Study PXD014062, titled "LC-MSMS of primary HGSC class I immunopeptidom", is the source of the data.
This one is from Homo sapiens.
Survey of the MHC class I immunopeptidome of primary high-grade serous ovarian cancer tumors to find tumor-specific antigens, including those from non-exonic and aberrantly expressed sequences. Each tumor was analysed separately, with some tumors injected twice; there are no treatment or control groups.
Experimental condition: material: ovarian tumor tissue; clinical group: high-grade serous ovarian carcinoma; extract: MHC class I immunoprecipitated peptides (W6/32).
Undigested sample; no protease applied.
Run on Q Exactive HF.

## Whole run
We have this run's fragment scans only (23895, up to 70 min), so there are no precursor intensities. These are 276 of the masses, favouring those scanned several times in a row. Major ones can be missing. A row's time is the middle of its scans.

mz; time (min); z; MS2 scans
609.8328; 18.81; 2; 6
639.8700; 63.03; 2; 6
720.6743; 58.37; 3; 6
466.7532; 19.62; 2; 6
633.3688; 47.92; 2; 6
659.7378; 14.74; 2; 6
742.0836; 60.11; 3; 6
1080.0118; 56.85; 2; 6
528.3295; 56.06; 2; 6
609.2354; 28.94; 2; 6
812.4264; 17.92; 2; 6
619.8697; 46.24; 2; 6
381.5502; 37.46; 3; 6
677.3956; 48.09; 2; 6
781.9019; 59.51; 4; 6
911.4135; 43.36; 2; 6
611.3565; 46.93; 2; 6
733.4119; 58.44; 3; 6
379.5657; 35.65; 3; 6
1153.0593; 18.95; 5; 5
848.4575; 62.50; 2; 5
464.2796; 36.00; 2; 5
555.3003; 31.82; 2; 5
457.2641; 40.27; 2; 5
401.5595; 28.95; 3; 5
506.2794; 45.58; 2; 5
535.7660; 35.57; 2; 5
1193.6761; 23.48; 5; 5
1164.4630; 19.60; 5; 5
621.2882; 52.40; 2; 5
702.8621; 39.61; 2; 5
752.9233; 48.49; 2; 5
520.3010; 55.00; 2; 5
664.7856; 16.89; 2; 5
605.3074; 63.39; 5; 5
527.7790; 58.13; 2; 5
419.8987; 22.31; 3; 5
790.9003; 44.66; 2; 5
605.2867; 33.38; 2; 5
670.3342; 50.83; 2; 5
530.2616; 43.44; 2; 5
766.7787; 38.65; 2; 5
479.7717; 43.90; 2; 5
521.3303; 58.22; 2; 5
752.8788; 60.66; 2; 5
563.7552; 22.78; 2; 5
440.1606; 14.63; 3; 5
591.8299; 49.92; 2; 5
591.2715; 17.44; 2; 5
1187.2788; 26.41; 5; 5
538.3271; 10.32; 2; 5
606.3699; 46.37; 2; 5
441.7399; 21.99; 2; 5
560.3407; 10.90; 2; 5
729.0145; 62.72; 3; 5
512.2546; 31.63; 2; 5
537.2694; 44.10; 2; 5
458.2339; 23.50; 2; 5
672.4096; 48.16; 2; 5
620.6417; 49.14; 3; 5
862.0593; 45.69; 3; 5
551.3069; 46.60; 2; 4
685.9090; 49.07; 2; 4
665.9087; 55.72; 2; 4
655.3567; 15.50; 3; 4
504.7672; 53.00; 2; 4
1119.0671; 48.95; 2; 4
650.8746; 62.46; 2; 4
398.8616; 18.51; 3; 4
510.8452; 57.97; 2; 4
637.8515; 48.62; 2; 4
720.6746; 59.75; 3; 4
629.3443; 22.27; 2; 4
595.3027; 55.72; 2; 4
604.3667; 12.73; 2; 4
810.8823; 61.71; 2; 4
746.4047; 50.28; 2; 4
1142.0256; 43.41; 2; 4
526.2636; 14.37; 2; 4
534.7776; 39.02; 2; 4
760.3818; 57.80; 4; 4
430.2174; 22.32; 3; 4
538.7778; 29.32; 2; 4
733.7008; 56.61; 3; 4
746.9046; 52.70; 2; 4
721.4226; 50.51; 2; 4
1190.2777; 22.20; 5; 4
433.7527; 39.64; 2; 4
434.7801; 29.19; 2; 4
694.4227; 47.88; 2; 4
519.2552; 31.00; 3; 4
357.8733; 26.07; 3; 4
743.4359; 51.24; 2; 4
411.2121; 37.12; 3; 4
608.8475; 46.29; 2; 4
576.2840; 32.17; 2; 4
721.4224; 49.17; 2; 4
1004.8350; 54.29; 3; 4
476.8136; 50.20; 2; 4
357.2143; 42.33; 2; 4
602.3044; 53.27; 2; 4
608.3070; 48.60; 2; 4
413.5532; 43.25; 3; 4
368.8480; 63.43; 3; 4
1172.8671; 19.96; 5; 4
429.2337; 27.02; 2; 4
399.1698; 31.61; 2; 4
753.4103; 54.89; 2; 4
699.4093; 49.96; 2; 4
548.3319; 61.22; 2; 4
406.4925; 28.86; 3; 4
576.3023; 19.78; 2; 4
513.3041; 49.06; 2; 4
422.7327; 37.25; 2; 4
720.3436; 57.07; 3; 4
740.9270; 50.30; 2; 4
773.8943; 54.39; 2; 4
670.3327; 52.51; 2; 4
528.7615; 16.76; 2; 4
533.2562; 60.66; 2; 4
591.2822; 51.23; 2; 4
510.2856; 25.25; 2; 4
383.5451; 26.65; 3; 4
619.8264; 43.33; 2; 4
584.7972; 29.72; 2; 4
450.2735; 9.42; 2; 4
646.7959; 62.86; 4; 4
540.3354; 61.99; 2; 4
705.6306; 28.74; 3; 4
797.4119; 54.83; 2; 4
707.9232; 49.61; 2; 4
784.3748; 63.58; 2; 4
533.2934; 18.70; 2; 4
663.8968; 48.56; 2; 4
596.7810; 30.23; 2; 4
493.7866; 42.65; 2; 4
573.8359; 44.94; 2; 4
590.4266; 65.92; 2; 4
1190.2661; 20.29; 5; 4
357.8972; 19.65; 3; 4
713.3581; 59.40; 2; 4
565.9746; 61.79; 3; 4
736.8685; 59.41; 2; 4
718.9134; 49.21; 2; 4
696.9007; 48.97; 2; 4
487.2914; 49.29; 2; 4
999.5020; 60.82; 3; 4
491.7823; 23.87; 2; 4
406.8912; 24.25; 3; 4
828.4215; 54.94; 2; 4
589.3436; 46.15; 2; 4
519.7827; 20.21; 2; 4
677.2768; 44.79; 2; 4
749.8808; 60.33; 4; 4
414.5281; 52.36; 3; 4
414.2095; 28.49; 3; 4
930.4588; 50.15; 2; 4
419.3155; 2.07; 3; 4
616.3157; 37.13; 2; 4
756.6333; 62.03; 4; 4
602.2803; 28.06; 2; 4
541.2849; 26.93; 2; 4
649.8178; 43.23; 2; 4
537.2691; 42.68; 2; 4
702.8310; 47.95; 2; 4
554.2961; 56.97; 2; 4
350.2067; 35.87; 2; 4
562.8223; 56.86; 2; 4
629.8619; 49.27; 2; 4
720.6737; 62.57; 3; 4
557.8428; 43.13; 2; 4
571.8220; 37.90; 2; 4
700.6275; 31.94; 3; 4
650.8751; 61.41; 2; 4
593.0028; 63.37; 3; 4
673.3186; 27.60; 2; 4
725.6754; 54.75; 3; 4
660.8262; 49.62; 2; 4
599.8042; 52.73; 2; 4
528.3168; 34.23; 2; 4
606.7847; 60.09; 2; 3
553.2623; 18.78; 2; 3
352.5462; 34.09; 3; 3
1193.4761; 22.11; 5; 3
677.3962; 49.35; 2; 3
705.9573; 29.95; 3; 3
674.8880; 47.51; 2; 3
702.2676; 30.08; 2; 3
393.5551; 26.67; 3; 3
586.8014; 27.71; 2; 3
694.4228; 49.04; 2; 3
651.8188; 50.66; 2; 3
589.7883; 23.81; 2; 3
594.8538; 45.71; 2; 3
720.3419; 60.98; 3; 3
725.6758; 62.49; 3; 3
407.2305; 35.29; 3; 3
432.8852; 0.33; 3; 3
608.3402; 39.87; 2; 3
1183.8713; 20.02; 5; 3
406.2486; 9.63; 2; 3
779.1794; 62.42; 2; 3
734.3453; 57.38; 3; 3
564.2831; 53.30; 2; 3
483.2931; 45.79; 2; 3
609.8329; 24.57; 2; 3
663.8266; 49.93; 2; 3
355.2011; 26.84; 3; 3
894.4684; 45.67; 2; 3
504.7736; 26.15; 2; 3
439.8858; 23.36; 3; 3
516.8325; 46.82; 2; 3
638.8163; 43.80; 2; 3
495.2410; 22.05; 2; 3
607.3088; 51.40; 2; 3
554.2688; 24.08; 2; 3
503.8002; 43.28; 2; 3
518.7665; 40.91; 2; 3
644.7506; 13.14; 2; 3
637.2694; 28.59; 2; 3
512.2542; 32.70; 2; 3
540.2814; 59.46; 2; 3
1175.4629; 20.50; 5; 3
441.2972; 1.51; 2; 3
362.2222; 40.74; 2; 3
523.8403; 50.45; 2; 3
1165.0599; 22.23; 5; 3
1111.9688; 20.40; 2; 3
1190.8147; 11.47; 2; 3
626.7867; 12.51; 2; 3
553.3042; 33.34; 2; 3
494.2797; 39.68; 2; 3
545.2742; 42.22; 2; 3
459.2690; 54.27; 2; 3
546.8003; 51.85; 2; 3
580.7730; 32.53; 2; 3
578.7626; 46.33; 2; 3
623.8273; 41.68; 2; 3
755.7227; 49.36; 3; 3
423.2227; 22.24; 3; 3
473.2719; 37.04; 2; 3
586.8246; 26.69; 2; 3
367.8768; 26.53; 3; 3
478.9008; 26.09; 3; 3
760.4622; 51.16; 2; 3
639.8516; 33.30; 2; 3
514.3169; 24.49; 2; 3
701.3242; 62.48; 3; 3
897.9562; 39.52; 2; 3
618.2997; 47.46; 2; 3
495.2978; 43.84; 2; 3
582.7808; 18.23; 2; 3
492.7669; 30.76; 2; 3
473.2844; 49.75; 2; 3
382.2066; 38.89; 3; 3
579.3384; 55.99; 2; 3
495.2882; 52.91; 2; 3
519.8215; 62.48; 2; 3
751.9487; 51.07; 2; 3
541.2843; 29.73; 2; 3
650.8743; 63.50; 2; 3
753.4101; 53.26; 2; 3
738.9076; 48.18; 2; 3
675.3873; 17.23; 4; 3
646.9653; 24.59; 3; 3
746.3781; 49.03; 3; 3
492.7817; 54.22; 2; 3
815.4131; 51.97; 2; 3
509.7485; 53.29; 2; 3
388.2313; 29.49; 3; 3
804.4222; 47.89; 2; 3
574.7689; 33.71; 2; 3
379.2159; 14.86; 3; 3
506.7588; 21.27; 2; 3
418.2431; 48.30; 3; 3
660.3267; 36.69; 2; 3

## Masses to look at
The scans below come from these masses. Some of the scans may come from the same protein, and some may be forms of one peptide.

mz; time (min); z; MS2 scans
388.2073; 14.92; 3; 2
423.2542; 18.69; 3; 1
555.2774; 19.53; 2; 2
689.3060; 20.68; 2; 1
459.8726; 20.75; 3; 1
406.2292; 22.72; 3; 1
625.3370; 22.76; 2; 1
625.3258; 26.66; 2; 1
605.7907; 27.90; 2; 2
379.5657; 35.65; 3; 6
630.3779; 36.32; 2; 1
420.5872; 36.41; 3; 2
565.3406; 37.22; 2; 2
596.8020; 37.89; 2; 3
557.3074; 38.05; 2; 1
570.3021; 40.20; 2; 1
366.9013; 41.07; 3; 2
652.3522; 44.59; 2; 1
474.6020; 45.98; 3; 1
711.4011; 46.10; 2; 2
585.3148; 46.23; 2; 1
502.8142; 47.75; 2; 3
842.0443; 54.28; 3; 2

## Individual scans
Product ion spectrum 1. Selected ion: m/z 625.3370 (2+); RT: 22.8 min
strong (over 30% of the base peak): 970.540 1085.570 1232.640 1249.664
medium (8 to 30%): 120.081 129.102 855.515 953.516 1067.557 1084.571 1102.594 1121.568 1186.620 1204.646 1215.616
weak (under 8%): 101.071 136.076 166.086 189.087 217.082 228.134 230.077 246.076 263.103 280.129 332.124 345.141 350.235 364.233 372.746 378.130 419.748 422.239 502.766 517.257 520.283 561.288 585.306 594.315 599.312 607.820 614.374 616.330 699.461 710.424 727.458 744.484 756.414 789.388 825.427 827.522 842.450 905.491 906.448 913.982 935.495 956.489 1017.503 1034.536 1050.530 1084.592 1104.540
Match: KSKRNLQDNF (confidence 99%)
Source protein: Signal transducer and activator of transcription 1-alpha/beta (STAT1, P42224)
Ions assigned: Q immonium = 101.071, F immonium = 120.081, y_1 = 166.086, y_2-NH3 = 263.103, y_2 = 280.129, b_6^2+ = 364.233, y_3-NH3 = 378.130, b_7-NH3^2+ = 419.748, y_9^2+ = 561.288, b_5 = 614.374, prec-H2O^2+ = 616.330, a_6 = 699.461, b_6-NH3 = 710.424, b_6 = 727.458, a_7 = 827.522, b_7 = 855.515, y_7 = 906.448, b_8-NH3 = 953.516, b_8 = 970.540, y_8-NH3 = 1017.503, y_8 = 1034.536, b_9-NH3 = 1067.557, b_9 = 1084.592, y_9-NH3 = 1104.540, y_9 = 1121.568, prec = 1249.664

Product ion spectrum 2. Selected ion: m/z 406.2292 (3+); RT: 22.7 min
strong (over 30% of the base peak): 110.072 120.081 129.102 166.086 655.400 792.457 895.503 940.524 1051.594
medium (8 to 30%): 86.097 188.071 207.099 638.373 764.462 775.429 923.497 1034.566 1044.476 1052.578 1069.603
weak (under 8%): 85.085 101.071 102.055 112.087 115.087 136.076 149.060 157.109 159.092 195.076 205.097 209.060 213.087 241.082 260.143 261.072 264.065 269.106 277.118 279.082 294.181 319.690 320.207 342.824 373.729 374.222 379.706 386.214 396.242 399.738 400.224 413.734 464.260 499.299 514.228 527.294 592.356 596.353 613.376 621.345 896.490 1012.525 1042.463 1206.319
Match: RTQIRHMKF (confidence 99%)
Source protein: Chromobox protein homolog 6 (CBX6, O95503)
Ions assigned: L/I immonium = 86.097, Q immonium = 101.071, H immonium = 110.072, R-NH3 immonium = 112.087, F immonium = 120.081, y_1 = 166.086, int MK = 260.143, int HM = 269.106, y_2 = 294.181, b_5-NH3^2+ = 319.690, b_3 = 386.214, prec-H2O^3+ = 400.224, b_4 = 499.299, b_5-NH3 = 638.373, b_5 = 655.400, a_6 = 764.462, b_6-NH3 = 775.429, b_6 = 792.457, a_7 = 895.503, b_7 = 923.497, b_8-NH3 = 1034.566, b_8 = 1051.594

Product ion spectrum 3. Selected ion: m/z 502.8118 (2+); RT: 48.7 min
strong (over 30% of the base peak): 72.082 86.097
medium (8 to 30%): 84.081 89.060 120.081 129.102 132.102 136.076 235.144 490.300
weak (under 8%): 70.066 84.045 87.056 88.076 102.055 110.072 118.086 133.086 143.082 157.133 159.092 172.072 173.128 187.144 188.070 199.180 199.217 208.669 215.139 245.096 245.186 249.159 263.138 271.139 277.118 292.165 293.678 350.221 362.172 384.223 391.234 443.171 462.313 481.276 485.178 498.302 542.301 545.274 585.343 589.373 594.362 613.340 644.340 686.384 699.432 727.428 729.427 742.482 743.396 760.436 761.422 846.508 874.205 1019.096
Match: VYKVVGNLL (confidence 99%)
Source protein: Ras GTPase-activating-like protein IQGAP3 (IQGAP3, Q86VI3)
Ions assigned: V immonium = 72.082, K-NH3 immonium = 84.081, L/I immonium = 86.097, N immonium = 87.056, y_1 = 132.102, Y immonium = 136.076, int GN = 172.072, a_2 = 235.144, y_2 = 245.186, b_2 = 263.138, int VGN = 271.139, int YK = 292.165, int VGNL = 384.223, b_3 = 391.234, b_4 = 490.300, b_5 = 589.373, y_7 = 742.482, b_7 = 760.436

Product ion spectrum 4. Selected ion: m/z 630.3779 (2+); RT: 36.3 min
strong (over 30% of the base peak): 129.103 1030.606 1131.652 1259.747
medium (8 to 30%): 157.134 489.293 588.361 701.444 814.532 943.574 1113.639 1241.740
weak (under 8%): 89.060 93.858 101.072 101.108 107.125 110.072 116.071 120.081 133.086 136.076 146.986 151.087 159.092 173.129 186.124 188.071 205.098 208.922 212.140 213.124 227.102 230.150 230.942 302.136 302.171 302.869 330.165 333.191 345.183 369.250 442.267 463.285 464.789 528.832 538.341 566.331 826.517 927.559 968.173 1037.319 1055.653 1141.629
Match: KTSELLVRKW (confidence 99%)
Source protein: Protein DPCD (DPCD, Q9BVM2)
Ions assigned: a_1 = 101.108, W immonium = 159.092, y_1 = 205.098, b_2-H2O = 212.140, b_2-NH3 = 213.124, b_2 = 230.150, int SEL = 330.165, y_2 = 333.191, y_7-H2O^2+ = 463.285, y_3 = 489.293, y_9^2+ = 566.331, y_4 = 588.361, y_5 = 701.444, y_6 = 814.532, b_8 = 927.559, y_7 = 943.574, y_8 = 1030.606, b_9 = 1055.653, y_9-H2O = 1113.639, y_9 = 1131.652, prec = 1259.747

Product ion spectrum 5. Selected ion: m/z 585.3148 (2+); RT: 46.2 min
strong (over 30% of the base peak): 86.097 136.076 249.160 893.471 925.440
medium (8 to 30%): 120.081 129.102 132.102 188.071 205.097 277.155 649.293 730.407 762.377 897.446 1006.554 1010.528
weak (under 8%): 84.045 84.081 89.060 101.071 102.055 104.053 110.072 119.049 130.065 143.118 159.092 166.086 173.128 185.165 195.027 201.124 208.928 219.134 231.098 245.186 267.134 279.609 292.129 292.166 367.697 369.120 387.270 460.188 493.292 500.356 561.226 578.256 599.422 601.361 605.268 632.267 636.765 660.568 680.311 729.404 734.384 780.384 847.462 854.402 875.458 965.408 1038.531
Match: YLYEREAIL (confidence 99%)
Source protein: Nitric oxide synthase-interacting protein (NOSIP, Q9Y314)
Ions assigned: E-H2O immonium = 84.045, L/I immonium = 86.097, E immonium = 102.055, y_1 = 132.102, Y immonium = 136.076, y_2 = 245.186, a_2 = 249.160, b_2 = 277.155, int YERE = 578.256, y_5 = 601.361, y_6 = 730.407, b_6 = 854.402, y_7-H2O = 875.458, y_7 = 893.471, a_7 = 897.446, b_7 = 925.440, y_8 = 1006.554, a_8 = 1010.528, b_8 = 1038.531

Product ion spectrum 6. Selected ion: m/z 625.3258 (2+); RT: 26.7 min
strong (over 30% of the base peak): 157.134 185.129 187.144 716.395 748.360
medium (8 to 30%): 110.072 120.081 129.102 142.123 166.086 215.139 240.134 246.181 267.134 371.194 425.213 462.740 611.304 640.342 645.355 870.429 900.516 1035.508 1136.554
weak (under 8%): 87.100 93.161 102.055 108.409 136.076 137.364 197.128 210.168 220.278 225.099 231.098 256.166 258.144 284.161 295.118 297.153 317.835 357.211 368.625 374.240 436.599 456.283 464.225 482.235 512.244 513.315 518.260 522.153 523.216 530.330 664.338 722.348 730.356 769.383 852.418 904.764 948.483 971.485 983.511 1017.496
Match: ITSSIHSKETF (confidence 99%)
Source protein: DNA polymerase epsilon catalytic subunit A (POLE, Q07864)
Ions assigned: E immonium = 102.055, H immonium = 110.072, F immonium = 120.081, y_1 = 166.086, a_2 = 187.144, b_2-H2O = 197.128, b_2 = 215.139, y_2 = 267.134, b_3-H2O = 284.161, y_5-H2O^2+ = 297.153, b_4-H2O = 371.194, int SSIH = 425.213, int HSKE = 482.235, y_9^2+ = 518.260, y_5 = 611.304, y_6-H2O = 730.356, y_6 = 748.360, y_8 = 948.483, b_9 = 983.511, y_9-H2O = 1017.496, y_9 = 1035.508, y_10 = 1136.554

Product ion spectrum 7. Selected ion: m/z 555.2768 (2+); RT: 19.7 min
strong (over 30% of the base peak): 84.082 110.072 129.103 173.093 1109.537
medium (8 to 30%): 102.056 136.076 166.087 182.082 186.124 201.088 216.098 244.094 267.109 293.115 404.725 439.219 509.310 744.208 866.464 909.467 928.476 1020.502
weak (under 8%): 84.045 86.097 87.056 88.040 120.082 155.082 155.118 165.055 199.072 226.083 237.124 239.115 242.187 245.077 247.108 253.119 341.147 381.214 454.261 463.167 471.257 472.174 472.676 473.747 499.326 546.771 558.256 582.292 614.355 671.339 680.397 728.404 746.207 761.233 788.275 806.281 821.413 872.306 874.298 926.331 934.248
Match: AENDKLKEY (confidence 99%)
Source protein: Protein BCAP (ODF2L, Q9ULJ1)
Ions assigned: E-H2O immonium = 84.045, K-NH3 immonium = 84.082, L/I immonium = 86.097, N immonium = 87.056, D immonium = 88.040, E immonium = 102.056, Y immonium = 136.076, a_2 = 173.093, y_1 = 182.082, b_2 = 201.088, y_2-H2O = 293.115, y_3 = 439.219, int NDKL = 471.257, int KLKE = 499.326, prec-NH3^2+ = 546.771, b_5 = 558.256, b_6 = 671.339, y_5 = 680.397, y_7 = 909.467, b_8 = 928.476, y_8-H2O = 1020.502

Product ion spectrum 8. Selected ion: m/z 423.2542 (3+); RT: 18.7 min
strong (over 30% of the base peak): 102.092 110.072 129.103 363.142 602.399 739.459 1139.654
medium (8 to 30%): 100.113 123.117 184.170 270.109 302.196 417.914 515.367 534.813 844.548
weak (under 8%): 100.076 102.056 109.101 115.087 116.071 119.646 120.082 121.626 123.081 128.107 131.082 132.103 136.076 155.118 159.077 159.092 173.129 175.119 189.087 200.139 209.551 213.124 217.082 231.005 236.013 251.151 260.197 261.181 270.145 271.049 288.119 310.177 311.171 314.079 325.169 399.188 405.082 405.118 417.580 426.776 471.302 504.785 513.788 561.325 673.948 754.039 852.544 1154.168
Match: KASELHSVRKL (confidence 99%)
Source protein: Cilia- and flagella-associated protein 410 (CFAP410, O43822)
Ions assigned: E immonium = 102.056, H immonium = 110.072, int AS-CO = 131.082, y_1 = 132.103, int AS = 159.077, int SE-CO = 189.087, b_2 = 200.139, int SE = 217.082, int LH = 251.151, y_2 = 260.197, int ASE-H2O = 270.109, b_3-NH3 = 270.145, int ASE = 288.119, b_6-NH3^2+ = 325.169, b_4-NH3 = 399.188, prec-NH3^3+ = 417.580, y_7^2+ = 426.776, int SVRK = 471.302, b_9^2+ = 504.785, y_4 = 515.367, y_9^2+ = 534.813, y_10-H2O^2+ = 561.325, y_5 = 602.399, y_6 = 739.459, y_7 = 852.544, y_10 = 1139.654

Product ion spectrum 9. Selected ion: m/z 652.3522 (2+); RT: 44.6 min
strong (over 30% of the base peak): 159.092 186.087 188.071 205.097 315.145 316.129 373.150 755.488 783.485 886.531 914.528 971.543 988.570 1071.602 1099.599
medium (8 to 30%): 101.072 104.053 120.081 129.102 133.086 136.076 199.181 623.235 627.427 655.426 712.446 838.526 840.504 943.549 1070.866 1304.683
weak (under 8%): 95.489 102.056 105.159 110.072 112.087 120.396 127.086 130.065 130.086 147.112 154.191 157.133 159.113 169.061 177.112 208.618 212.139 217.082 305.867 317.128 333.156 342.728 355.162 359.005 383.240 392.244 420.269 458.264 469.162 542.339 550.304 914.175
Match: RVKSALGAMGQW (confidence 99%)
Source protein: Protein DPCD (DPCD, Q9BVM2)
Ions assigned: Q immonium = 101.072, M immonium = 104.053, R-NH3 immonium = 112.087, W immonium = 159.092, int GQ = 186.087, y_1 = 205.097, y_2-H2O = 315.145, y_2-NH3 = 316.129, int MGQ = 317.128, y_2 = 333.156, y_3-NH3 = 373.150, b_8-H2O^2+ = 383.240, b_8^2+ = 392.244, b_5 = 542.339, b_11^2+ = 550.304, a_6 = 627.427, b_6 = 655.426, b_7 = 712.446, a_8 = 755.488, b_8 = 783.485, a_9 = 886.531, b_9 = 914.528, a_10 = 943.549, b_10 = 971.543, a_11 = 1071.602, b_11 = 1099.599

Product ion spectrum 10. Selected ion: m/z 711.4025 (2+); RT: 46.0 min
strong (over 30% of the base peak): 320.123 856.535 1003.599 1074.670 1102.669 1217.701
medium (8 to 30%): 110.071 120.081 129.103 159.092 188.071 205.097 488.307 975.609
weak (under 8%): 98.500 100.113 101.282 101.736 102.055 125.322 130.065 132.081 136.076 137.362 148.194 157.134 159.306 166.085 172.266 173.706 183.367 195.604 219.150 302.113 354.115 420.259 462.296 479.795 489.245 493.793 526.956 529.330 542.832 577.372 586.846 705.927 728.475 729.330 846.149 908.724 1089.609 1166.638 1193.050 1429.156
Match: KTKRTIQFVDW (confidence 99%)
Source protein: Tubulin alpha-1C chain (TUBA1C, Q9BQE3) (or a close relative)
Ions assigned: F immonium = 120.081, W immonium = 159.092, y_1 = 205.097, y_2-H2O = 302.113, y_2 = 320.123, b_7-NH3^2+ = 420.259, b_8-NH3^2+ = 493.793, b_9-H2O^2+ = 542.832, b_6 = 728.475, b_7 = 856.535, a_8 = 975.609, b_8 = 1003.599, a_9 = 1074.670, b_9 = 1102.669, b_10 = 1217.701

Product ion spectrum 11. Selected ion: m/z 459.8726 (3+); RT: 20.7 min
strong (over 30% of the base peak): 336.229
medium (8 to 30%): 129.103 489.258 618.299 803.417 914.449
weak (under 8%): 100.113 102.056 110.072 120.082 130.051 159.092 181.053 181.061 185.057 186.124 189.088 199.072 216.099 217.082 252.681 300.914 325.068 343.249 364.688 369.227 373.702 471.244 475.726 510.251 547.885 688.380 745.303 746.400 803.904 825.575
Match: NEDSEGKEQRW (confidence 99%)
Source protein: StAR-related lipid transfer protein 7, mitochondrial (STARD7, Q9NQZ5)
Ions assigned: E immonium = 102.056, W immonium = 159.092, a_2 = 216.099, y_5^2+ = 373.702, y_3-H2O = 471.244, y_3 = 489.258, y_8^2+ = 510.251, y_4 = 618.299, y_5 = 746.400, y_6 = 803.417, y_7-H2O = 914.449

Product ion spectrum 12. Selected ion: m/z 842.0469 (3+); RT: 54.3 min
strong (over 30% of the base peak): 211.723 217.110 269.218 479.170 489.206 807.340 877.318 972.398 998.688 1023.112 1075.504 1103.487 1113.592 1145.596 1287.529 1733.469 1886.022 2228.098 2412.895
Match: unassigned

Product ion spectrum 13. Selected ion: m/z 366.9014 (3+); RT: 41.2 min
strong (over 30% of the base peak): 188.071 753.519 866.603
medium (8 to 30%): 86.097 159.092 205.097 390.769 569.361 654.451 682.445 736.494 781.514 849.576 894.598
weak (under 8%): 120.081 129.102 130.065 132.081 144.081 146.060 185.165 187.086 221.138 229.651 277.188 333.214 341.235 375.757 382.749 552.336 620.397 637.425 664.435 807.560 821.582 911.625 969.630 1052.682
Match: RGARKIVLW (confidence 99%)
Source protein: Short-chain dehydrogenase/reductase 3 (DHRS3, O75911)
Ions assigned: L/I immonium = 86.097, W immonium = 159.092, y_1-H2O = 187.086, y_1 = 205.097, b_4^2+ = 221.138, b_6-NH3^2+ = 333.214, b_7-NH3^2+ = 382.749, b_5-NH3 = 552.336, b_5 = 569.361, a_6 = 654.451, b_6-H2O = 664.435, b_6 = 682.445, a_7 = 753.519, b_7 = 781.514, a_8 = 866.603, b_8 = 894.598

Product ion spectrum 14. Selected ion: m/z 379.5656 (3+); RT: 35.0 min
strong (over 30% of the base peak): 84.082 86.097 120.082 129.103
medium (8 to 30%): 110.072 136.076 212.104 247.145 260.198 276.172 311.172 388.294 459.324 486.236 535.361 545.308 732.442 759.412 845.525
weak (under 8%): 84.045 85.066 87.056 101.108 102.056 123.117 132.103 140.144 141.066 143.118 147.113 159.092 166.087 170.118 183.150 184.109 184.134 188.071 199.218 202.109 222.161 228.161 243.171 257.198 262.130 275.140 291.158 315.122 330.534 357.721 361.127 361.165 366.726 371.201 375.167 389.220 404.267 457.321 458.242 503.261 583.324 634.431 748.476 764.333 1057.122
Match: KYPNVFKKI (confidence 99%)
Source protein: S-adenosylhomocysteine hydrolase-like protein 1 (AHCYL1, O43865)
Ions assigned: K-NH3 immonium = 84.082, L/I immonium = 86.097, N immonium = 87.056, a_1 = 101.108, F immonium = 120.082, y_1 = 132.103, Y immonium = 136.076, y_2-NH3 = 243.171, y_2 = 260.198, b_2-NH3 = 275.140, int PNV = 311.172, int YPN = 375.167, y_3 = 388.294, b_3 = 389.220, int FKK = 404.267, int PNVF = 458.242, b_4-NH3 = 486.236, b_4 = 503.261, y_4 = 535.361, y_5 = 634.431, y_6 = 748.476, y_7 = 845.525

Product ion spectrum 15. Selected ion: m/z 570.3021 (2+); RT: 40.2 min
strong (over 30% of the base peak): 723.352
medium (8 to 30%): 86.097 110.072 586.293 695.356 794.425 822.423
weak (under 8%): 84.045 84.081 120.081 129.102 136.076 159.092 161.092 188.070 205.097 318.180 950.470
Match: RSQVDHVIW (confidence 99%)
Source protein: S-adenosylhomocysteine hydrolase-like protein 1 (AHCYL1, O43865) (or a close relative)
Ions assigned: Q-NH3 immonium = 84.045, L/I immonium = 86.097, H immonium = 110.072, W immonium = 159.092, y_1 = 205.097, y_2 = 318.180, b_5 = 586.293, a_6 = 695.356, b_6 = 723.352, a_7 = 794.425, b_7 = 822.423

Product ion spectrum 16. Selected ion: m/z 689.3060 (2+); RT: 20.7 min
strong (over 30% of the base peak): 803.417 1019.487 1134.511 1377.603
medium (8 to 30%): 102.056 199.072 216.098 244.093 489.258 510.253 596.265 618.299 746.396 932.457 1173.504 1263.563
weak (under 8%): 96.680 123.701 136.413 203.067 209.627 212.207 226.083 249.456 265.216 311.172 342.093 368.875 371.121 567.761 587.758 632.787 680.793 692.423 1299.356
Same neutral mass as scan 11, in a different charge state and at about the same time. The peaks in common include scan 11's y_3, y_4, y_5, y_6 and y_8^2+.
Match: NEDSEGKEQRW (confidence 99%)
Source protein: StAR-related lipid transfer protein 7, mitochondrial (STARD7, Q9NQZ5)
Ions assigned: E immonium = 102.056, int DS = 203.067, a_2 = 216.098, b_2-H2O = 226.083, b_2 = 244.093, b_3-NH3 = 342.093, y_3 = 489.258, y_8^2+ = 510.253, y_9^2+ = 567.761, y_4 = 618.299, prec-NH3^2+ = 680.793, y_5 = 746.396, y_6 = 803.417, y_7 = 932.457, y_8 = 1019.487, y_9 = 1134.511, b_10 = 1173.504, y_10 = 1263.563, prec = 1377.603

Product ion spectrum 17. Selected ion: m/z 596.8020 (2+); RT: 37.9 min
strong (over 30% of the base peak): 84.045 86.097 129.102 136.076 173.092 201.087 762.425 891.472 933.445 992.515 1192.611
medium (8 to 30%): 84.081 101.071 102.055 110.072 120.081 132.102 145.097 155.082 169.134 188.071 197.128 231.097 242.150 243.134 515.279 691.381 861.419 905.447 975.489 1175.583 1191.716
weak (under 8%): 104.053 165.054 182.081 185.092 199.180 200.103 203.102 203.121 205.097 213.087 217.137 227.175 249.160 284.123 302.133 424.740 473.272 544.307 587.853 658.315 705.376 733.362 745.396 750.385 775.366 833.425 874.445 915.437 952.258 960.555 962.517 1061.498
Match: AETEARFGAQL (confidence 99%)
Source protein: Keratin, type I cytoskeletal 19 (KRT19, P08727) (or a close relative)
Ions assigned: E-H2O immonium = 84.045, L/I immonium = 86.097, Q immonium = 101.071, E immonium = 102.055, F immonium = 120.081, y_1 = 132.102, a_2 = 173.092, int AQ = 200.103, b_2 = 201.087, int ET-CO = 203.102, int FG = 205.097, int ET-H2O = 213.087, int ET = 231.097, y_2-H2O = 242.150, y_2-NH3 = 243.134, b_3-H2O = 284.123, b_3 = 302.133, b_6 = 658.315, y_6 = 691.381, y_7-NH3 = 745.396, y_7 = 762.425, y_8-NH3 = 874.445, y_8 = 891.472, a_9 = 905.447, b_9-H2O = 915.437, b_9 = 933.445, y_9-NH3 = 975.489, y_9 = 992.515, b_10 = 1061.498

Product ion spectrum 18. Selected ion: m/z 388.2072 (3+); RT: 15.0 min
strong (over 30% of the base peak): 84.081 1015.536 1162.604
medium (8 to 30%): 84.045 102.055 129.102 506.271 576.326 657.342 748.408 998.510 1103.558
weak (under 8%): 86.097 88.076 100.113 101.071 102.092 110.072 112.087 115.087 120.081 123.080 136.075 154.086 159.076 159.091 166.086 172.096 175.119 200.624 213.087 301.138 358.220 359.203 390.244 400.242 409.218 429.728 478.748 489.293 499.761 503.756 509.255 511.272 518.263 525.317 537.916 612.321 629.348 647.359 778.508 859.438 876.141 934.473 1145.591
Match: RSRQEPSRF (confidence 90%)
Source protein: Chromodomain-helicase-DNA-binding protein 2 (CHD2, O14647)
Ions assigned: E-H2O immonium = 84.045, Q immonium = 101.071, E immonium = 102.055, R-NH3 immonium = 112.087, F immonium = 120.081, y_1 = 166.086, b_3^2+ = 200.624, b_3 = 400.242, y_3 = 409.218, y_8^2+ = 503.756, y_4 = 506.271, b_4-NH3 = 511.272, a_5 = 629.348, b_5 = 657.342, prec = 1162.604

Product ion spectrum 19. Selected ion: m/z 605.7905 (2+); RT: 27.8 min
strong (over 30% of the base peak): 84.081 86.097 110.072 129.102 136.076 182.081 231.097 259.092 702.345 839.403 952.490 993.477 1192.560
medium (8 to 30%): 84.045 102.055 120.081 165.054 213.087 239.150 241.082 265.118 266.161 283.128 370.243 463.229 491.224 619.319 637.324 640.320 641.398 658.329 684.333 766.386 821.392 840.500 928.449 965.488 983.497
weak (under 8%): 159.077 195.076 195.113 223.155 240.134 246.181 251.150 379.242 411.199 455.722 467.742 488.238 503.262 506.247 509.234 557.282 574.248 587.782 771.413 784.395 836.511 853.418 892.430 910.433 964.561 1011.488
Match: EEIHKFSGTY (confidence 99%)
Source protein: Short-chain dehydrogenase/reductase 3 (DHRS3, O75911)
Ions assigned: E-H2O immonium = 84.045, K-NH3 immonium = 84.081, L/I immonium = 86.097, a_1 = 102.055, H immonium = 110.072, F immonium = 120.081, Y immonium = 136.076, int GT = 159.077, y_1 = 182.081, int IH-CO = 223.155, a_2 = 231.097, b_2-H2O = 241.082, int IH = 251.150, b_2 = 259.092, y_2-H2O = 265.118, int HK = 266.161, y_2 = 283.128, int IHK = 379.242, y_7-H2O^2+ = 411.199, b_8-H2O^2+ = 455.722, y_8-H2O^2+ = 467.742, b_4-H2O = 491.224, b_9-H2O^2+ = 506.247, b_4 = 509.234, y_5 = 574.248, b_5-H2O = 619.319, b_5 = 637.324, y_6-H2O = 684.333, y_6 = 702.345, b_6-H2O = 766.386, b_6 = 784.395, y_7-H2O = 821.392, y_7 = 839.403, b_7-H2O = 853.418, b_8-H2O = 910.433, b_8 = 928.449, y_8 = 952.490, b_9-H2O = 1011.488

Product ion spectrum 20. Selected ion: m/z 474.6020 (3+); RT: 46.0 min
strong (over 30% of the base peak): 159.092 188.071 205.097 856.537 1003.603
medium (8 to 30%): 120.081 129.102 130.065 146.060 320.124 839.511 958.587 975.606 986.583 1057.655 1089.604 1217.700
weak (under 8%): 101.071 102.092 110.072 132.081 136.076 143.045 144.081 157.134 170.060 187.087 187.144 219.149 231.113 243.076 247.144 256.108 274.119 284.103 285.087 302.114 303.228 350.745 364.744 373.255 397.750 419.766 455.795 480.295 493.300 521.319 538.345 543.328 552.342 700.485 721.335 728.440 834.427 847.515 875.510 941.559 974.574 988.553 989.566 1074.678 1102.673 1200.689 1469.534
Same neutral mass as scan 10, in a different charge state and at about the same time. Recurring here: scan 10's b_7, b_8, b_9, b_10, y_1 and y_2.
Match: KTKRTIQFVDW (confidence 99%)
Source protein: Tubulin alpha-1C chain (TUBA1C, Q9BQE3) (or a close relative)
Ions assigned: Q immonium = 101.071, F immonium = 120.081, W immonium = 159.092, y_1-H2O = 187.087, y_1 = 205.097, int FV-CO = 219.149, int FV = 247.144, y_2-H2O = 302.114, y_2 = 320.124, b_6^2+ = 364.744, b_7-H2O^2+ = 419.766, b_8-H2O^2+ = 493.300, b_9-NH3^2+ = 543.328, b_7-NH3 = 839.511, b_7 = 856.537, a_8 = 975.606, b_8-NH3 = 986.583, b_8 = 1003.603, a_9 = 1074.678, b_9 = 1102.673, b_10 = 1217.700

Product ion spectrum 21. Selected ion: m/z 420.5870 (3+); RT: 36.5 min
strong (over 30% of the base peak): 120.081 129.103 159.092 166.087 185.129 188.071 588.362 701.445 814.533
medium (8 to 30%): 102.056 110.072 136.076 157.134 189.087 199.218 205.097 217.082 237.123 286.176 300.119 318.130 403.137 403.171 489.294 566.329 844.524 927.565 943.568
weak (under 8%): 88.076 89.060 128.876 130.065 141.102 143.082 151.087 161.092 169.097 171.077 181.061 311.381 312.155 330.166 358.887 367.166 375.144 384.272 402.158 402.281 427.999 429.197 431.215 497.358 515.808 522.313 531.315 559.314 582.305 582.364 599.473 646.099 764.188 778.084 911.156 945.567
Same neutral mass as scan 4, at another charge and at about the same time. Recurring here: scan 4's b_8, y_1, y_3, y_4, y_5, y_6, y_7 and y_9^2+.
Match: KTSELLVRKW (confidence 99%)
Source protein: Protein DPCD (DPCD, Q9BVM2)
Ions assigned: E immonium = 102.056, b_3^2+ = 159.092, int TS-CO = 161.092, int TS-H2O = 171.077, int TS = 189.087, y_1 = 205.097, int SE = 217.082, y_4-NH3^2+ = 286.176, int TSE-H2O = 300.119, int SEL-H2O = 312.155, int TSE = 318.130, int SEL = 330.166, int VRK = 384.272, b_4-NH3 = 429.197, int TSEL = 431.215, y_3 = 489.294, int LVRK = 497.358, y_8^2+ = 515.808, a_5 = 531.315, b_5 = 559.314, y_9^2+ = 566.329, y_4 = 588.362, y_5 = 701.445, y_6 = 814.533, b_8 = 927.565, y_7 = 943.568

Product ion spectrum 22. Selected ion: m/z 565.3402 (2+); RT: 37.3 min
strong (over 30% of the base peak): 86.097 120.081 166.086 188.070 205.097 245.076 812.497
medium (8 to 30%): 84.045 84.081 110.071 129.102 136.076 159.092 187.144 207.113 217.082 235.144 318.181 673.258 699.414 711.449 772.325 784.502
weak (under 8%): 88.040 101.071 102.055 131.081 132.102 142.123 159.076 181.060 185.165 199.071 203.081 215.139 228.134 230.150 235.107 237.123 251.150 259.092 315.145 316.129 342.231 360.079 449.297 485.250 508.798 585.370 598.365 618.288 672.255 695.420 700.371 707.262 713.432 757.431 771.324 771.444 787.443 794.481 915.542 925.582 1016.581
Match: ITKNKQVLW (confidence 99%)
Source protein: Signal transducer and activator of transcription 1-alpha/beta (STAT1, P42224)
Ions assigned: Q-NH3 immonium = 84.045, K-NH3 immonium = 84.081, L/I immonium = 86.097, Q immonium = 101.071, W immonium = 159.092, a_2 = 187.144, y_1 = 205.097, b_2 = 215.139, y_2 = 318.181, y_8^2+ = 508.798, b_5 = 585.370, b_6-H2O = 695.420, b_6 = 713.432, a_7 = 784.502, y_6 = 787.443, b_7-H2O = 794.481, b_7 = 812.497, y_7 = 915.542, b_8 = 925.582, y_8 = 1016.581

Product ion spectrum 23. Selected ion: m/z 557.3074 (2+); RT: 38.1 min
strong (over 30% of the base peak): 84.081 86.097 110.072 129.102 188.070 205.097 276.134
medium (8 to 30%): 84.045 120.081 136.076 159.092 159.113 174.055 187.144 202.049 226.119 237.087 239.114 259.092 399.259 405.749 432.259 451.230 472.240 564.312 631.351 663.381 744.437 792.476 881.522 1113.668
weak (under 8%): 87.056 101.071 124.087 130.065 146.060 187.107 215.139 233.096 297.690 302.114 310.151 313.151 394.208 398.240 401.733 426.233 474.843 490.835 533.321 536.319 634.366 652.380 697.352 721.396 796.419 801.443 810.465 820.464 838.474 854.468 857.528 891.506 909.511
Match: HTAKITSVAW (confidence 99%)
Source protein: Gem-associated protein 5 (GEMIN5, Q8TEQ6)
Ions assigned: K-NH3 immonium = 84.081, L/I immonium = 86.097, H immonium = 110.072, W immonium = 159.092, y_1 = 205.097, b_2 = 239.114, y_2 = 276.134, b_3 = 310.151, b_5-H2O = 533.321, b_6-H2O = 634.366, b_6 = 652.380, b_7-H2O = 721.396, b_8-H2O = 820.464, b_8 = 838.474, a_9 = 881.522, b_9-H2O = 891.506, b_9 = 909.511

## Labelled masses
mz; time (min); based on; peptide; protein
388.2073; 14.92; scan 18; RSRQEPSRF; CHD2
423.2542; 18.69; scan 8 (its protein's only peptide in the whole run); KASELHSVRKL; CFAP410 (rests on one peptide)
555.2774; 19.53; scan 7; AENDKLKEY; ODF2L
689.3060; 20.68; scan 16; NEDSEGKEQRW; STARD7
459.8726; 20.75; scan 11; NEDSEGKEQRW; STARD7
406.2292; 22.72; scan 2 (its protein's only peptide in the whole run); RTQIRHMKF; CBX6 (rests on one peptide)
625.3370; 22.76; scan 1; KSKRNLQDNF; STAT1
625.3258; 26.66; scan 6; ITSSIHSKETF; POLE
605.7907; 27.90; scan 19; EEIHKFSGTY; DHRS3
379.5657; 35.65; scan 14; KYPNVFKKI; AHCYL1
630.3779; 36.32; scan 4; KTSELLVRKW; DPCD
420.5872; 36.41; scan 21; KTSELLVRKW; DPCD
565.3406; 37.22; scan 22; ITKNKQVLW; STAT1
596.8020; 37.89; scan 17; AETEARFGAQL; KRT19 (or a close relative)
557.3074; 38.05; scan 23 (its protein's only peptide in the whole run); HTAKITSVAW; GEMIN5 (rests on one peptide)
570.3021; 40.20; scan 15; RSQVDHVIW; AHCYL1 (or a close relative)
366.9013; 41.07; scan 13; RGARKIVLW; DHRS3
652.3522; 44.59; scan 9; RVKSALGAMGQW; DPCD
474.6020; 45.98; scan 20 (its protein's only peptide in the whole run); KTKRTIQFVDW; TUBA1C (or a close relative) (rests on one peptide)
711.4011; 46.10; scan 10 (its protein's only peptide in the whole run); KTKRTIQFVDW; TUBA1C (or a close relative) (rests on one peptide)
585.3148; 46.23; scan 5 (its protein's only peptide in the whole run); YLYEREAIL; NOSIP (rests on one peptide)
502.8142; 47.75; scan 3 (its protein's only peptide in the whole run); VYKVVGNLL; IQGAP3 (rests on one peptide)
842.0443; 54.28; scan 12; unknown; -

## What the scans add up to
- Scans 1 and 22: 2 peptides of Signal transducer and activator of transcription 1-alpha/beta (STAT1, P42224). These scans cover residues 85-94 and 294-302 of its 750 residues.
- Scans 4, 9 and 21: 2 peptides of Protein DPCD (DPCD, Q9BVM2). These scans cover residues 43-64 of its 203 residues.
- Scans 13 and 19: 2 peptides of Short-chain dehydrogenase/reductase 3 (DHRS3, O75911). These scans cover residues 61-69 and 283-292 of its 302 residues.
- Scans 14 and 15: 2 peptides of S-adenosylhomocysteine hydrolase-like protein 1 (AHCYL1, O43865). These scans cover residues 240-248 and 420-428 of its 530 residues. 1 of the peptides could also come from a close relative.